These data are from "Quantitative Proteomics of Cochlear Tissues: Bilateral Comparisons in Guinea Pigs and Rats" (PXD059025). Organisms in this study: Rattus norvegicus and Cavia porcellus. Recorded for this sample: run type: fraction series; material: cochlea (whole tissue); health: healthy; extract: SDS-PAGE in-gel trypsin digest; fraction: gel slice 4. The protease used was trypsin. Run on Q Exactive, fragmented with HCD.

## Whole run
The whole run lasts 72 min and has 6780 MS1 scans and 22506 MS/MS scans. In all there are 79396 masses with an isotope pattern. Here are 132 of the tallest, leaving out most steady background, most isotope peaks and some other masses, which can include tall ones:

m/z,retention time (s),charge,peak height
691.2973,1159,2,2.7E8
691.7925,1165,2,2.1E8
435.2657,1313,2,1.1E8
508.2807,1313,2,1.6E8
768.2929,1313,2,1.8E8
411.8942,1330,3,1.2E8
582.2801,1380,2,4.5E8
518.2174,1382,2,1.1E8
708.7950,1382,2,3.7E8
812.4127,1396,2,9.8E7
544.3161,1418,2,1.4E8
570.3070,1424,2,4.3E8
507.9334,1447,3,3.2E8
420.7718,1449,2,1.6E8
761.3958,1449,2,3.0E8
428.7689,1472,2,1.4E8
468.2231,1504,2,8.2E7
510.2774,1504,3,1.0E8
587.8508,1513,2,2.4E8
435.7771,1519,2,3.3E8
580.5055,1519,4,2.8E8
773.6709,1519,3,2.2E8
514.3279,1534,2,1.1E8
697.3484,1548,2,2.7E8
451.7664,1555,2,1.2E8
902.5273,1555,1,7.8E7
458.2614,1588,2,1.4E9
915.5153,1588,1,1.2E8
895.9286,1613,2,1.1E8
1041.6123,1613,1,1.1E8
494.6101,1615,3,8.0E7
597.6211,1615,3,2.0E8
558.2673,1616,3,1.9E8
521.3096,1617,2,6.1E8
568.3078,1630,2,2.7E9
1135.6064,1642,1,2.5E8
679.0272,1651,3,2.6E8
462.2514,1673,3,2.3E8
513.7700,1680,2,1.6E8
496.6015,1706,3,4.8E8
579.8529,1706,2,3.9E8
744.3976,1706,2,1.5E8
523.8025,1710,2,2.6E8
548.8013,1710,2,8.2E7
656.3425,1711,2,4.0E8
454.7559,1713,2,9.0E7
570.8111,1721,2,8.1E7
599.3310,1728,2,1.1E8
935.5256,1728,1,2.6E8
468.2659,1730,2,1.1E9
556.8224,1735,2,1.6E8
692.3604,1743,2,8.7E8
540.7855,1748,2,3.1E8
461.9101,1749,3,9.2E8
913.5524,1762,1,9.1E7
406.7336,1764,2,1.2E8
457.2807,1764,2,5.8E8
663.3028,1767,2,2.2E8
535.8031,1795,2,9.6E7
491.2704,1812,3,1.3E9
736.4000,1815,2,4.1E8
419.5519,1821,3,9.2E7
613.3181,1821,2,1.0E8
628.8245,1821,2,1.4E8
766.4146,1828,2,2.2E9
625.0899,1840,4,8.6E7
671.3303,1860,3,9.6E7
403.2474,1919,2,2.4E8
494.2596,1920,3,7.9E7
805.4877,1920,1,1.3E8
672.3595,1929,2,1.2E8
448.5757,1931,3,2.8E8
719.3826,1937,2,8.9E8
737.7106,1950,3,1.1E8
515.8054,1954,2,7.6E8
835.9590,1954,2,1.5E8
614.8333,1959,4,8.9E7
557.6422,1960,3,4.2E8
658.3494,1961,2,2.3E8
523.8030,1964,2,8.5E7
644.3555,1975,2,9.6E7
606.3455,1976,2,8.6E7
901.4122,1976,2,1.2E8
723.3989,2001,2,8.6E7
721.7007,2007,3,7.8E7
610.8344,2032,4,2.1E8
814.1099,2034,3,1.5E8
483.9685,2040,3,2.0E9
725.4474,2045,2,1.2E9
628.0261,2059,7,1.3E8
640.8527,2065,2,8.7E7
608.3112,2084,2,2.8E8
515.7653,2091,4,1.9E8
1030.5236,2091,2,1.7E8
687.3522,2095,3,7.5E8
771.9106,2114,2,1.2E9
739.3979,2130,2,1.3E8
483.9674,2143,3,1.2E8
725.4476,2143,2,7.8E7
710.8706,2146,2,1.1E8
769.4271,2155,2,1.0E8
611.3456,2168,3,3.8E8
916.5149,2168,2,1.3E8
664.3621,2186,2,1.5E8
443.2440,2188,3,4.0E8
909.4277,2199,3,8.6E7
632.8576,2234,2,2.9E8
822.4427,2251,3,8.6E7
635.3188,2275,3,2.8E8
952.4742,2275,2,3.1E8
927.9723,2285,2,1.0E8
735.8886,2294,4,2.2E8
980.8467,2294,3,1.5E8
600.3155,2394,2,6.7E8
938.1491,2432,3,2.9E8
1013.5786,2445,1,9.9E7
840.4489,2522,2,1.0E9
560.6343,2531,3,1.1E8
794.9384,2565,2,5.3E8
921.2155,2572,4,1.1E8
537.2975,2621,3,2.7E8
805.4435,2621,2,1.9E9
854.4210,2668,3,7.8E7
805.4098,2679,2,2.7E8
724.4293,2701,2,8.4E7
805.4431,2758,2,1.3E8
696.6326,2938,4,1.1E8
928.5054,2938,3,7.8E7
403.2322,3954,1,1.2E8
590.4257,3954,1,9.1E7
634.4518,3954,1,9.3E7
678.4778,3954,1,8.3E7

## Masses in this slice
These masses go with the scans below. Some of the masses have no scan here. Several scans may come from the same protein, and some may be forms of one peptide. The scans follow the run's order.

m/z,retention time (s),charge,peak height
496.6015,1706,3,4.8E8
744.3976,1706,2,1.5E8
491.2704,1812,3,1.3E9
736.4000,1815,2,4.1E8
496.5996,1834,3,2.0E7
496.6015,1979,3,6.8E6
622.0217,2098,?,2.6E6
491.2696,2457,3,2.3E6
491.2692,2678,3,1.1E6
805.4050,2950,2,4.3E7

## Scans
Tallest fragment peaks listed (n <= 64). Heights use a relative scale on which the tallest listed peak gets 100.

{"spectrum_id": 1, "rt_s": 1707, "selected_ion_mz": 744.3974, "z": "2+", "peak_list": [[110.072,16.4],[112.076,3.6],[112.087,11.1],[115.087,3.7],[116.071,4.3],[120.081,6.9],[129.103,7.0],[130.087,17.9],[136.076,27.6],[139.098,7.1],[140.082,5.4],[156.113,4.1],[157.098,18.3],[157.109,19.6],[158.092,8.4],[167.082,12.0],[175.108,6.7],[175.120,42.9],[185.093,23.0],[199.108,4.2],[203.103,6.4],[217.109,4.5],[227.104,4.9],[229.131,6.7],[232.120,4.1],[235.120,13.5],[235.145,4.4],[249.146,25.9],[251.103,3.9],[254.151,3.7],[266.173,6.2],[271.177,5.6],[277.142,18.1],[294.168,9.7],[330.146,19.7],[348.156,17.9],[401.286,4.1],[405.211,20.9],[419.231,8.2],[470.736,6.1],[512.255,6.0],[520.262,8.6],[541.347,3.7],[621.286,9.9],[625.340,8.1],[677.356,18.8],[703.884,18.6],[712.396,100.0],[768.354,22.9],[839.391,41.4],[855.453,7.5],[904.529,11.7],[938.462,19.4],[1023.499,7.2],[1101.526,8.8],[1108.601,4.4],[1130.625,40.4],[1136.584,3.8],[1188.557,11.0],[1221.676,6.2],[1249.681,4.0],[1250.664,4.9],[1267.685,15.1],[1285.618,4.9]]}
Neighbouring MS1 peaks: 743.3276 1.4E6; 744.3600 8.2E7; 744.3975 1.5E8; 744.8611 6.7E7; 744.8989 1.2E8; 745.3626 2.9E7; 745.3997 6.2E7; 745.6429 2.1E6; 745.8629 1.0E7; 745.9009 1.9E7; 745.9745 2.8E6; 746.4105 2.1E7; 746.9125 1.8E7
Interpreted peaks: 110.072 H immonium, 112.087 R-NH3 immonium, 136.076 Y immonium, 157.109 y1-H2O, 158.092 y1-NH3, 175.120 y1, 266.173 a2, 271.177 y2-NH3, 277.142 b2-NH3, 294.168 b2, 401.286 y3, 470.736 b8++, 520.262 b4, 541.347 y5-CH4SO, 712.396 prec-CH4SO++, 904.529 y8-CH4SO, 1023.499 b9-CH4SO, 1130.625 y10-CH4SO, 1136.584 b10-CH4SO, 1267.685 y11-CH4SO
Peptide call: RHPEYSIGM[Oxidation]LLR
How sure: 90%

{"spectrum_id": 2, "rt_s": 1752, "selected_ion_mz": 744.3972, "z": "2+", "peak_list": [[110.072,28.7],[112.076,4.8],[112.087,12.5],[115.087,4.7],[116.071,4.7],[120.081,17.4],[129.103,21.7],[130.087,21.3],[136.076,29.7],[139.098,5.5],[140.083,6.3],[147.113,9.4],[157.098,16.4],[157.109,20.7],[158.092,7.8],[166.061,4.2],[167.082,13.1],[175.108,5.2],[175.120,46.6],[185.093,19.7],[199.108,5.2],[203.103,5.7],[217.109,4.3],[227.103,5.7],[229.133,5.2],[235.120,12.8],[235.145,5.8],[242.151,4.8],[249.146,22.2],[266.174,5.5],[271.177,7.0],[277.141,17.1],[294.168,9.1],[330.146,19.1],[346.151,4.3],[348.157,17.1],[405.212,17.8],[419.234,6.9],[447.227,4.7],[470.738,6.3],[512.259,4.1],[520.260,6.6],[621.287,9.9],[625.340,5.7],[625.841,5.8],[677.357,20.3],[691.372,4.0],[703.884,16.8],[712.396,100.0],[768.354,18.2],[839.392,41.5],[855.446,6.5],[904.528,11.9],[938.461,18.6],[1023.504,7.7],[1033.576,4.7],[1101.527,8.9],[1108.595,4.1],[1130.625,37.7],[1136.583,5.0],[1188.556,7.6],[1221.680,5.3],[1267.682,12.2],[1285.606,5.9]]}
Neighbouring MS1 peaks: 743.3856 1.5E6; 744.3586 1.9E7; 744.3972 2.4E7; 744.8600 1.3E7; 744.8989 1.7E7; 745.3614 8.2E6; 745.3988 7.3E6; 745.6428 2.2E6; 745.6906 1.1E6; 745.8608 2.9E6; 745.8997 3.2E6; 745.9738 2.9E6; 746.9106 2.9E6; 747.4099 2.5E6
Same precursor as scan 1. The peaks in common include scan 1's b2, b4, b8++ and y1.
Interpreted peaks: 110.072 H immonium, 112.087 R-NH3 immonium, 136.076 Y immonium, 157.109 y1-H2O, 158.092 y1-NH3, 175.120 y1, 266.174 a2, 271.177 y2-NH3, 277.141 b2-NH3, 294.168 b2, 470.738 b8++, 520.260 b4, 712.396 prec-CH4SO++, 904.528 y8-CH4SO, 1023.504 b9-CH4SO, 1130.625 y10-CH4SO, 1136.583 b10-CH4SO, 1267.682 y11-CH4SO
Peptide call: RHPEYSIGM[Oxidation]LLR
How sure: 90%

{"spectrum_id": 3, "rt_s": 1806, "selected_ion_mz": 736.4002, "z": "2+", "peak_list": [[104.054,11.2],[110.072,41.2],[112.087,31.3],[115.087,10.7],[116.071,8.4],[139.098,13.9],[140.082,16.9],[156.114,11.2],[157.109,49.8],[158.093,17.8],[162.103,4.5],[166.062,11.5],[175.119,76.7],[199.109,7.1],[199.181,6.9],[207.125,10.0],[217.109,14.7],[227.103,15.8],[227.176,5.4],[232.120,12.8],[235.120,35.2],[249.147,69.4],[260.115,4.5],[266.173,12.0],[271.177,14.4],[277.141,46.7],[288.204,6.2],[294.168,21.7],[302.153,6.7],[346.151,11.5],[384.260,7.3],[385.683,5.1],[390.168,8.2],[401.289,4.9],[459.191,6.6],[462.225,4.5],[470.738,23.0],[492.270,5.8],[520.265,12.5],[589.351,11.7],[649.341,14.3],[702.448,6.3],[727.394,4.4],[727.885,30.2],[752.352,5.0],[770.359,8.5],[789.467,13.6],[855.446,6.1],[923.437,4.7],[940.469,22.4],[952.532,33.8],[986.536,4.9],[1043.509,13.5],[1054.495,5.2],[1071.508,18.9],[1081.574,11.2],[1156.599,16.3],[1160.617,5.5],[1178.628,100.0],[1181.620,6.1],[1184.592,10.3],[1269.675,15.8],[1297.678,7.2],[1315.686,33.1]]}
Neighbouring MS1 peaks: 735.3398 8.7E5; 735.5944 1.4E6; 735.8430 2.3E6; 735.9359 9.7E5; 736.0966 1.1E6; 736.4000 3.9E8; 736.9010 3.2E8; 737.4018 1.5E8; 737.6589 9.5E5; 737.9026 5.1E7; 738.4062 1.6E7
Relative to scan 2, this peptide measures about 15.99 Da lighter. Shared peaks include scan 2's b2, b4, b8++ and y1.
Interpreted peaks: 104.054 M immonium, 110.072 H immonium, 112.087 R-NH3 immonium, 157.109 y1-H2O, 158.093 y1-NH3, 175.119 y1, 199.109 internal PE-CO, 199.181 internal LL-CO, 207.125 internal HP-CO, 227.103 internal PE, 227.176 internal LL, 235.120 internal HP, 266.173 a2, 271.177 y2-NH3, 277.141 b2-NH3, 288.204 y2, 294.168 b2, 302.153 internal IGM, 384.260 y3-NH3, 385.683 b6++, 390.168 internal PEY, 401.289 y3, 462.225 b8-NH3++, 470.738 b8++, 492.270 a4, 520.265 b4, 589.351 y5, 649.341 b11++, 727.394 prec-H2O++, 727.885 prec-NH3++, 752.352 b6-H2O, 770.359 b6, 789.467 y7, 923.437 b8-NH3, 940.469 b8, 952.532 y8, 1043.509 a9, 1071.508 b9, 1081.574 y9, 1156.599 a10, 1160.617 y10-H2O, 1178.628 y10, 1184.592 b10, 1269.675 a11, 1297.678 b11, 1315.686 y11
Peptide call: RHPEYSIGMLLR
How sure: 99%

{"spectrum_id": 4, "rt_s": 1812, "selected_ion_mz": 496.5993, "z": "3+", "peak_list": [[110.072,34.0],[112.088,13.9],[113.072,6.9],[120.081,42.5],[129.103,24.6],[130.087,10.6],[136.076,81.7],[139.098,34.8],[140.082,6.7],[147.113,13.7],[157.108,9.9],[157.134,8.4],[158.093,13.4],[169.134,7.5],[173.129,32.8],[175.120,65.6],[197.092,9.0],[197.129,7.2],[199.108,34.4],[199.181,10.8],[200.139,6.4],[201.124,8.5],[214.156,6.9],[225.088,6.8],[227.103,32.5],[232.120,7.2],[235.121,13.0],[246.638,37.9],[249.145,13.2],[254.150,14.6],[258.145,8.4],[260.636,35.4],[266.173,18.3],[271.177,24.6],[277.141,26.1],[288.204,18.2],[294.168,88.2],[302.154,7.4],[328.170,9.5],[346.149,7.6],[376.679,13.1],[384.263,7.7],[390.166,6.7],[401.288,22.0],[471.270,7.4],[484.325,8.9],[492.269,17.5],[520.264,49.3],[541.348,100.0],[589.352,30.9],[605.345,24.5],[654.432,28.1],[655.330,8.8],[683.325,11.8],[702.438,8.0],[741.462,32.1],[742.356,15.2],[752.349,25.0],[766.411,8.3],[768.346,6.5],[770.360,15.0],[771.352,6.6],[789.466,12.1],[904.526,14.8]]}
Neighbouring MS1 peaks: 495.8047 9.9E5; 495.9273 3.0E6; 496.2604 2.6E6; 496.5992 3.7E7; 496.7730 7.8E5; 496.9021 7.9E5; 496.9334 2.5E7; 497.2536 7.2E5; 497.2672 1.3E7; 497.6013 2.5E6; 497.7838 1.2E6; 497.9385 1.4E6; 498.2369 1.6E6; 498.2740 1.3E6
Same neutral mass as scan 2, at another charge. The peaks in common include that scan's b2, b4 and y1.
Interpreted peaks: 110.072 H immonium, 112.088 R-NH3 immonium, 136.076 Y immonium, 157.108 y1-H2O, 158.093 y1-NH3, 173.129 internal SI-CO, 175.120 y1, 199.108 internal PE-CO, 201.124 internal SI, 227.103 internal PE, 235.121 internal HP, 258.145 internal SIG, 260.636 b4++, 266.173 a2, 271.177 y2-NH3, 277.141 b2-NH3, 288.204 y2, 294.168 b2, 376.679 b6-H2O++, 384.263 y3-NH3, 390.166 internal PEY, 401.288 y3, 484.325 y4-CH4SO, 492.269 a4, 520.264 b4, 541.348 y5-CH4SO, 605.345 y5, 654.432 y6-CH4SO, 655.330 a5, 683.325 b5, 741.462 y7-CH4SO, 752.349 b6-H2O, 770.360 b6, 904.526 y8-CH4SO
Peptide call: RHPEYSIGM[Oxidation]LLR
How sure: 99%

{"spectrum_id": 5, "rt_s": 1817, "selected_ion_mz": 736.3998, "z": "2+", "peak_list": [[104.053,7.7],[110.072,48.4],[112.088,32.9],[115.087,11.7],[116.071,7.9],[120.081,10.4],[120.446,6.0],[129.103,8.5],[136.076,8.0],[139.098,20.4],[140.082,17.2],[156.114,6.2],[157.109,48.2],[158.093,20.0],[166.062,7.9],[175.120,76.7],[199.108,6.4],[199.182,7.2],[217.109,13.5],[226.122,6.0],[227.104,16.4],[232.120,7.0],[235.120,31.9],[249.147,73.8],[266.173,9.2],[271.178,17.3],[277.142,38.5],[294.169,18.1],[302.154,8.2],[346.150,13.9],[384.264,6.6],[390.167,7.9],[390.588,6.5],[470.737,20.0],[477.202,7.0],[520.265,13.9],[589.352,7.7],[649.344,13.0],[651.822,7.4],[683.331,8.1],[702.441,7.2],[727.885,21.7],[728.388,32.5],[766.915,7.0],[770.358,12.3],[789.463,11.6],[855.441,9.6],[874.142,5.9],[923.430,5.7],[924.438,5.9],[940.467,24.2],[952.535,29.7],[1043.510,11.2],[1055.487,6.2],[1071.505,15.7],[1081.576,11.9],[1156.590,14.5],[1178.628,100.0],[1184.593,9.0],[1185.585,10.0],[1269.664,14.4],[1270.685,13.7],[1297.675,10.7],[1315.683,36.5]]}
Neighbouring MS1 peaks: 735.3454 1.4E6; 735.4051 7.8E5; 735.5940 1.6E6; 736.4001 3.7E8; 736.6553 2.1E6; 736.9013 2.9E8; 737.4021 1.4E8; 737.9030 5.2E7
Same precursor as scan 3 and at about the same time. Recurring here: scan 3's b11++, y1, y5, y7, y8, y9, y10 and y11.
Interpreted peaks: 104.053 M immonium, 110.072 H immonium, 112.088 R-NH3 immonium, 136.076 Y immonium, 157.109 y1-H2O, 158.093 y1-NH3, 175.120 y1, 199.108 internal PE-CO, 227.104 internal PE, 235.120 internal HP, 266.173 a2, 271.178 y2-NH3, 277.142 b2-NH3, 294.169 b2, 302.154 internal IGM, 384.264 y3-NH3, 390.167 internal PEY, 470.737 b8++, 477.202 internal PEYS, 520.265 b4, 589.352 y5, 649.344 b11++, 683.331 b5, 702.441 y6, 727.885 prec-NH3++, 728.388 prec-NH3++ iso1, 770.358 b6, 789.463 y7, 923.430 b8-NH3, 924.438 b8-NH3 iso1, 940.467 b8, 952.535 y8, 1043.510 a9, 1071.505 b9, 1081.576 y9, 1178.628 y10, 1184.593 b10, 1297.675 b11, 1315.683 y11
Peptide call: RHPEYSIGMLLR
How sure: 99%

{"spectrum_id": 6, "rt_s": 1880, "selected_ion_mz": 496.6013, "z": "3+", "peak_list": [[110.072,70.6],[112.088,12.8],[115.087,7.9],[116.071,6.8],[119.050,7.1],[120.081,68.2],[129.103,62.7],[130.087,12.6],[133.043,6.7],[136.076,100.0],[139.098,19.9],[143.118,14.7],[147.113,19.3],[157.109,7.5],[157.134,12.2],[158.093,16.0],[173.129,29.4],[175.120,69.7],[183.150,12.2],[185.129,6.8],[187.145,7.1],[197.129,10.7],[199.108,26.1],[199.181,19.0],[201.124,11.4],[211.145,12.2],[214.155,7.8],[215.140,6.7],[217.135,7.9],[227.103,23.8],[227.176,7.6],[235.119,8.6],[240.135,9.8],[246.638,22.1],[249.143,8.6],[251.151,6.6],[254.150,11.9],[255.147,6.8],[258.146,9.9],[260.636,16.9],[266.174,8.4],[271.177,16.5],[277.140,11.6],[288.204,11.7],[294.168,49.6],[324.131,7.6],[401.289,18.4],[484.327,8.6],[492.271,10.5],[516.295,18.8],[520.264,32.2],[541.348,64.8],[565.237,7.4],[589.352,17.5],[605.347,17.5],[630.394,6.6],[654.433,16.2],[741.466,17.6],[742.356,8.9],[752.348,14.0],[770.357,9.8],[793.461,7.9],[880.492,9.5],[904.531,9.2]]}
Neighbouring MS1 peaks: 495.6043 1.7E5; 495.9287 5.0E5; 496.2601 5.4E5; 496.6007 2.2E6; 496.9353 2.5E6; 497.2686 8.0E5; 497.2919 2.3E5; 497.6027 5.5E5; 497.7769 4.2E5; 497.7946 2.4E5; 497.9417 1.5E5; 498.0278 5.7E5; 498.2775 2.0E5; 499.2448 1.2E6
The same neutral mass as scan 1, in a different charge state, but 3 min later. The peaks in common include scan 1's b2, b4, y1 and y3.
Interpreted peaks: 110.072 H immonium, 112.088 R-NH3 immonium, 136.076 Y immonium, 157.109 y1-H2O, 158.093 y1-NH3, 175.120 y1, 240.135 internal SIG-H2O, 258.146 internal SIG, 260.636 b4++, 266.174 a2, 271.177 y2-NH3, 277.140 b2-NH3, 288.204 y2, 294.168 b2, 401.289 y3, 484.327 y4-CH4SO, 492.271 a4, 520.264 b4, 541.348 y5-CH4SO, 605.347 y5, 654.433 y6-CH4SO, 741.466 y7-CH4SO, 752.348 b6-H2O, 770.357 b6, 904.531 y8-CH4SO
Peptide call: RHPEYSIGM[Oxidation]LLR
How sure: 99%

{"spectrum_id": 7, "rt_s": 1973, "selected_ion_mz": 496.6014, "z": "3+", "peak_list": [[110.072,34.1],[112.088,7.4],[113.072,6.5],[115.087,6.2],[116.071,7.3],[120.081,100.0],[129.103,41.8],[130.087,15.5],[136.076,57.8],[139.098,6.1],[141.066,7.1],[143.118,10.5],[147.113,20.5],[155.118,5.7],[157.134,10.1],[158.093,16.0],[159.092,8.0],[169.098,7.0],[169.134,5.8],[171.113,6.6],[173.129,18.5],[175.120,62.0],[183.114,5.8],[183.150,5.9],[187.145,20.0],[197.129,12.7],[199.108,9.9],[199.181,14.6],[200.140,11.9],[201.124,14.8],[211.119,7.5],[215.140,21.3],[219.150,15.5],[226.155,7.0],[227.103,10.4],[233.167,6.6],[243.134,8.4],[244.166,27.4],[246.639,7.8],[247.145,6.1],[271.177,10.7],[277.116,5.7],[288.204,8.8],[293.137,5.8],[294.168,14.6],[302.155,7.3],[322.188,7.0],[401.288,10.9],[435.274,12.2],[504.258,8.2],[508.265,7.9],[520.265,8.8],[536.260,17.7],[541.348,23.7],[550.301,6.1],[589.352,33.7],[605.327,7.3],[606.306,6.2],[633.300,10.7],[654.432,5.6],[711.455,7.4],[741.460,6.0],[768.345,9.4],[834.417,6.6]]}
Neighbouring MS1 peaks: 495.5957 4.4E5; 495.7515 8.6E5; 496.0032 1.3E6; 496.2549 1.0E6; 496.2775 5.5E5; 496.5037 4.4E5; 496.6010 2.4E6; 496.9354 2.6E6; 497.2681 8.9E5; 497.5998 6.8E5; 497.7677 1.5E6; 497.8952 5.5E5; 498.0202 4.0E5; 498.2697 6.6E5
Same precursor as scan 6, but 2 min later. A modification may sit on another residue here, which would move the fragments between the two sites. The peaks in common include scan 6's b2, y1, y2 and y3.
Interpreted peaks: 110.072 H immonium, 112.088 R-NH3 immonium, 136.076 Y immonium, 158.093 y1-NH3, 175.120 y1, 271.177 y2-NH3, 288.204 y2, 294.168 b2, 302.155 internal IGM, 401.288 y3, 508.265 a4, 536.260 b4, 589.352 y5, 768.345 b6-H2O
Peptide call: RHP[Oxidation]EYSIGMLLR
How sure: 70%

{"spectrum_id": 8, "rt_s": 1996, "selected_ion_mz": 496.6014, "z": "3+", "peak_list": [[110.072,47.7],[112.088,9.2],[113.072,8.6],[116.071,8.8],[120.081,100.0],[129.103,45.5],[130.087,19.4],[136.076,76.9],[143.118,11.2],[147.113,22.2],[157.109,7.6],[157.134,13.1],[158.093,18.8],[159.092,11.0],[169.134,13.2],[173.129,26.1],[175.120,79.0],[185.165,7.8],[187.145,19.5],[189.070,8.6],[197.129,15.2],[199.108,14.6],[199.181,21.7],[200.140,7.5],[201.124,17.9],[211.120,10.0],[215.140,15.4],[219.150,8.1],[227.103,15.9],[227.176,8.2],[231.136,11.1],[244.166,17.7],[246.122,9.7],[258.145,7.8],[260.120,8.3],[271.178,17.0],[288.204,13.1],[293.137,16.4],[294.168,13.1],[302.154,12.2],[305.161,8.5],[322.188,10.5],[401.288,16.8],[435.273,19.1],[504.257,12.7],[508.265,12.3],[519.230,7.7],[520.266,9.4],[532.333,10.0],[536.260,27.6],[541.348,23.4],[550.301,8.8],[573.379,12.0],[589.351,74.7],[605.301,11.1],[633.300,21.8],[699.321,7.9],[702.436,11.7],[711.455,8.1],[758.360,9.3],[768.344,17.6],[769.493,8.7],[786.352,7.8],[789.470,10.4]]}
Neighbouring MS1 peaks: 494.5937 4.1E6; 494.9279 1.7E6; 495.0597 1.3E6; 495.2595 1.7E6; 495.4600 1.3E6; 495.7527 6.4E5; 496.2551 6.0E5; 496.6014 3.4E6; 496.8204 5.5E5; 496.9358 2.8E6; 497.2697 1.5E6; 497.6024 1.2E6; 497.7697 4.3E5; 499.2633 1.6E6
Same precursor as scan 6, but 2 min later. A modification may sit on another residue here, which would move the fragments between the two sites. The peaks in common include that scan's b2, y1, y2 and y3.
Interpreted peaks: 110.072 H immonium, 112.088 R-NH3 immonium, 136.076 Y immonium, 157.109 y1-H2O, 158.093 y1-NH3, 175.120 y1, 258.145 internal SIG, 260.120 b4-NH3++, 271.178 y2-NH3, 288.204 y2, 294.168 b2, 302.154 internal IGM, 401.288 y3, 508.265 a4, 519.230 b4-NH3, 532.333 y4, 536.260 b4, 589.351 y5, 699.321 b5, 702.436 y6, 758.360 a6, 768.344 b6-H2O, 786.352 b6, 789.470 y7
Peptide call: RHP[Oxidation]EYSIGMLLR
How sure: 70%

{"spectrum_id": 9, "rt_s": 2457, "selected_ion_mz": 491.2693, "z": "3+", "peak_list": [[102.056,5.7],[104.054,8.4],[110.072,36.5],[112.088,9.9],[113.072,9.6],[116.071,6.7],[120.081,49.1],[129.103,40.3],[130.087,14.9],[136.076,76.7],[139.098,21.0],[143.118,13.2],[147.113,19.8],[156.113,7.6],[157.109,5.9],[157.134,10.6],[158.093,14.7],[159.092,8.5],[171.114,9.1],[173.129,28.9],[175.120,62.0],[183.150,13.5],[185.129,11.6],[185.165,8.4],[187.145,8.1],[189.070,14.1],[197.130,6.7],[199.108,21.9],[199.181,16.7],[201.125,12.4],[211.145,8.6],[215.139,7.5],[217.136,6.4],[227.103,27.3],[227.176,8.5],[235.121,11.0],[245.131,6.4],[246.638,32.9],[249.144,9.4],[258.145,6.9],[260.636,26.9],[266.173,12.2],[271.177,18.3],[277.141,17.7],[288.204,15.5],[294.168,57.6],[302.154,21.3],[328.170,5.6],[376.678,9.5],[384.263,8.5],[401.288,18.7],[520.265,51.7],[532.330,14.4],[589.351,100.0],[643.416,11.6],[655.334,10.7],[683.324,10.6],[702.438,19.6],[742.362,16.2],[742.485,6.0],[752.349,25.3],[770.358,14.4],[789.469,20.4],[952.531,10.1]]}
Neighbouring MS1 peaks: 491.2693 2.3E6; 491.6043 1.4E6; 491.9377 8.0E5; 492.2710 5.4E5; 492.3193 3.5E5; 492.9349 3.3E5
The same neutral mass as scan 3, in a different charge state, but 11 min later. Recurring here: scan 3's b4, b6, y1, y2, y3, y5, y7 and y8.
Interpreted peaks: 102.056 E immonium, 104.054 M immonium, 110.072 H immonium, 112.088 R-NH3 immonium, 136.076 Y immonium, 143.118 internal IG-CO, 157.109 y1-H2O, 158.093 y1-NH3, 171.114 internal IG, 173.129 internal SI-CO, 175.120 y1, 189.070 internal GM, 199.108 internal PE-CO, 199.181 internal LL-CO, 201.125 internal SI, 217.136 internal ML-CO, 227.103 internal PE, 227.176 internal LL, 235.121 internal HP, 245.131 internal ML, 258.145 internal SIG, 260.636 b4++, 266.173 a2, 271.177 y2-NH3, 277.141 b2-NH3, 288.204 y2, 294.168 b2, 302.154 internal IGM, 376.678 b6-H2O++, 384.263 y3-NH3, 401.288 y3, 520.265 b4, 532.330 y4, 589.351 y5, 655.334 a5, 683.324 b5, 702.438 y6, 742.362 a6, 752.349 b6-H2O, 770.358 b6, 789.469 y7, 952.531 y8
Peptide call: RHPEYSIGMLLR
How sure: 99%

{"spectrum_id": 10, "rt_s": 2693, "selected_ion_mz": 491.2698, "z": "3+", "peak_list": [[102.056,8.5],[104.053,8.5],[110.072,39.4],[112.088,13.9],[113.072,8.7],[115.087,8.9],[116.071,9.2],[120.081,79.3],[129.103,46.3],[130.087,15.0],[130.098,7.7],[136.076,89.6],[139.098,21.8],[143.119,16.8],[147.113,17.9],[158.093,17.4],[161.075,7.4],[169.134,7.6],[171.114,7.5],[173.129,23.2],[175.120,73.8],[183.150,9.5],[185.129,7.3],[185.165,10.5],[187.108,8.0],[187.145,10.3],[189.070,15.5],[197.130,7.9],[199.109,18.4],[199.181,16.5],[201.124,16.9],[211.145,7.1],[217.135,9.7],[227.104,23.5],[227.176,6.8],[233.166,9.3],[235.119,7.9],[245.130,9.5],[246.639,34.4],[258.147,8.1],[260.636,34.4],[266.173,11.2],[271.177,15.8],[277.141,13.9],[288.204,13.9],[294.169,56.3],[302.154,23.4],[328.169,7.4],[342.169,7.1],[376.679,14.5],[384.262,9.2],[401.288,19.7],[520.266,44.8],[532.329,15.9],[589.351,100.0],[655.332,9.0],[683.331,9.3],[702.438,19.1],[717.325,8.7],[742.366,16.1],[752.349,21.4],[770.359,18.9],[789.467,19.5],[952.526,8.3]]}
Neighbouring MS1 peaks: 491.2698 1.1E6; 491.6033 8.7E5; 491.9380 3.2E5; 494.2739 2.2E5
The same precursor as scan 9, but 4 min later. Shared peaks include scan 9's y1, y2, y3, y4, y5, y6, y7 and y8.
Interpreted peaks: 102.056 E immonium, 104.053 M immonium, 110.072 H immonium, 112.088 R-NH3 immonium, 136.076 Y immonium, 143.119 internal IG-CO, 158.093 y1-NH3, 161.075 internal GM-CO, 171.114 internal IG, 173.129 internal SI-CO, 175.120 y1, 187.108 b3-H2O++, 189.070 internal GM, 199.109 internal PE-CO, 199.181 internal LL-CO, 201.124 internal SI, 227.104 internal PE, 227.176 internal LL, 235.119 internal HP, 258.147 internal SIG, 260.636 b4++, 266.173 a2, 271.177 y2-NH3, 277.141 b2-NH3, 288.204 y2, 294.169 b2, 302.154 internal IGM, 342.169 b5++, 376.679 b6-H2O++, 384.262 y3-NH3, 401.288 y3, 520.266 b4, 532.329 y4, 589.351 y5, 655.332 a5, 683.331 b5, 702.438 y6, 742.366 a6, 752.349 b6-H2O, 770.359 b6, 789.467 y7, 952.526 y8
Peptide call: RHPEYSIGMLLR
How sure: 99%

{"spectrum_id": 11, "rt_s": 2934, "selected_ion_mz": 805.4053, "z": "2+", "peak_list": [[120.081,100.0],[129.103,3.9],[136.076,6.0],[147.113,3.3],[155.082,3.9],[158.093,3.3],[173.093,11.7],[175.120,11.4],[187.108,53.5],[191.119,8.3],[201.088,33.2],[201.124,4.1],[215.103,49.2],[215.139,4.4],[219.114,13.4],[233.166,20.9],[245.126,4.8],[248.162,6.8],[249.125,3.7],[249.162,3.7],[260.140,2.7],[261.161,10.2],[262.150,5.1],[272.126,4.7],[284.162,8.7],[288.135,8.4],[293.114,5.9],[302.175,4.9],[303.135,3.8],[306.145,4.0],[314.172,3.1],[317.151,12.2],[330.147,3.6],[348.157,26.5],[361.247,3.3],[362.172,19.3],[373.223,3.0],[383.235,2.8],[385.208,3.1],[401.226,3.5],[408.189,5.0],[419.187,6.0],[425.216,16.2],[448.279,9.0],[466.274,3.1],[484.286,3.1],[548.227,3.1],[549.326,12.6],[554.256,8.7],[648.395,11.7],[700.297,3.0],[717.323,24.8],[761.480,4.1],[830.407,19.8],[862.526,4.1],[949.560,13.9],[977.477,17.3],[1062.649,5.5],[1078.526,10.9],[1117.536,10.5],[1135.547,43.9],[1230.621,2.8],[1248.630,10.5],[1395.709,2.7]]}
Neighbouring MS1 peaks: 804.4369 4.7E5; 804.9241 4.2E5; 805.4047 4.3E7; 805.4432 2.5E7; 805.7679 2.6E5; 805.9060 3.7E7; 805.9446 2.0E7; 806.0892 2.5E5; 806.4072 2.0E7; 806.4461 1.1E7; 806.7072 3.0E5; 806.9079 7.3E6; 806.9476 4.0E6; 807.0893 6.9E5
Interpreted peaks: 120.081 F immonium, 136.076 Y immonium, 158.093 y1-NH3, 175.120 y1, 187.108 a2, 215.103 b2, 233.166 internal FL-CO, 245.126 y2-NH3, 249.125 internal TF, 261.161 internal FL, 262.150 y2, 288.135 internal GTF-H2O, 293.114 internal YE, 306.145 internal GTF, 362.172 b3, 408.189 y3-NH3, 425.216 y3, 554.256 y4, 700.297 y5-NH3, 717.323 y5, 830.407 y6, 977.477 y7, 1078.526 y8, 1117.536 y9-H2O, 1135.547 y9, 1230.621 y10-H2O, 1248.630 y10, 1395.709 y11
Peptide call: DVFLGTFLYEYSR
How sure: 99%

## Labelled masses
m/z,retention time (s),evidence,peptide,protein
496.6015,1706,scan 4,RHPEYSIGM[Oxidation]LLR,ALB
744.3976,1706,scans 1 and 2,RHPEYSIGM[Oxidation]LLR,ALB
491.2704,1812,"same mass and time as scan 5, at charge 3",RHPEYSIGMLLR,ALB
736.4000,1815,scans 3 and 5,RHPEYSIGMLLR,ALB
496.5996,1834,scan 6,RHPEYSIGM[Oxidation]LLR,ALB
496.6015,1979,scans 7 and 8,RHP[Oxidation]EYSIGMLLR (uncertain),"ALB, if the peptide is right"
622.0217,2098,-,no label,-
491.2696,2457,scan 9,RHPEYSIGMLLR,ALB
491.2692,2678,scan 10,RHPEYSIGMLLR,ALB
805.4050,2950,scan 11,DVFLGTFLYEYSR,ALB

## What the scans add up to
- Scans 1, 2, 3, 4, 5, 6, 9, 10 and 11: 2 peptides of Albumin (ALB, Q6WDN9). These scans cover residues 348-372 of its 608 residues. Scans 7 and 8 may belong here too.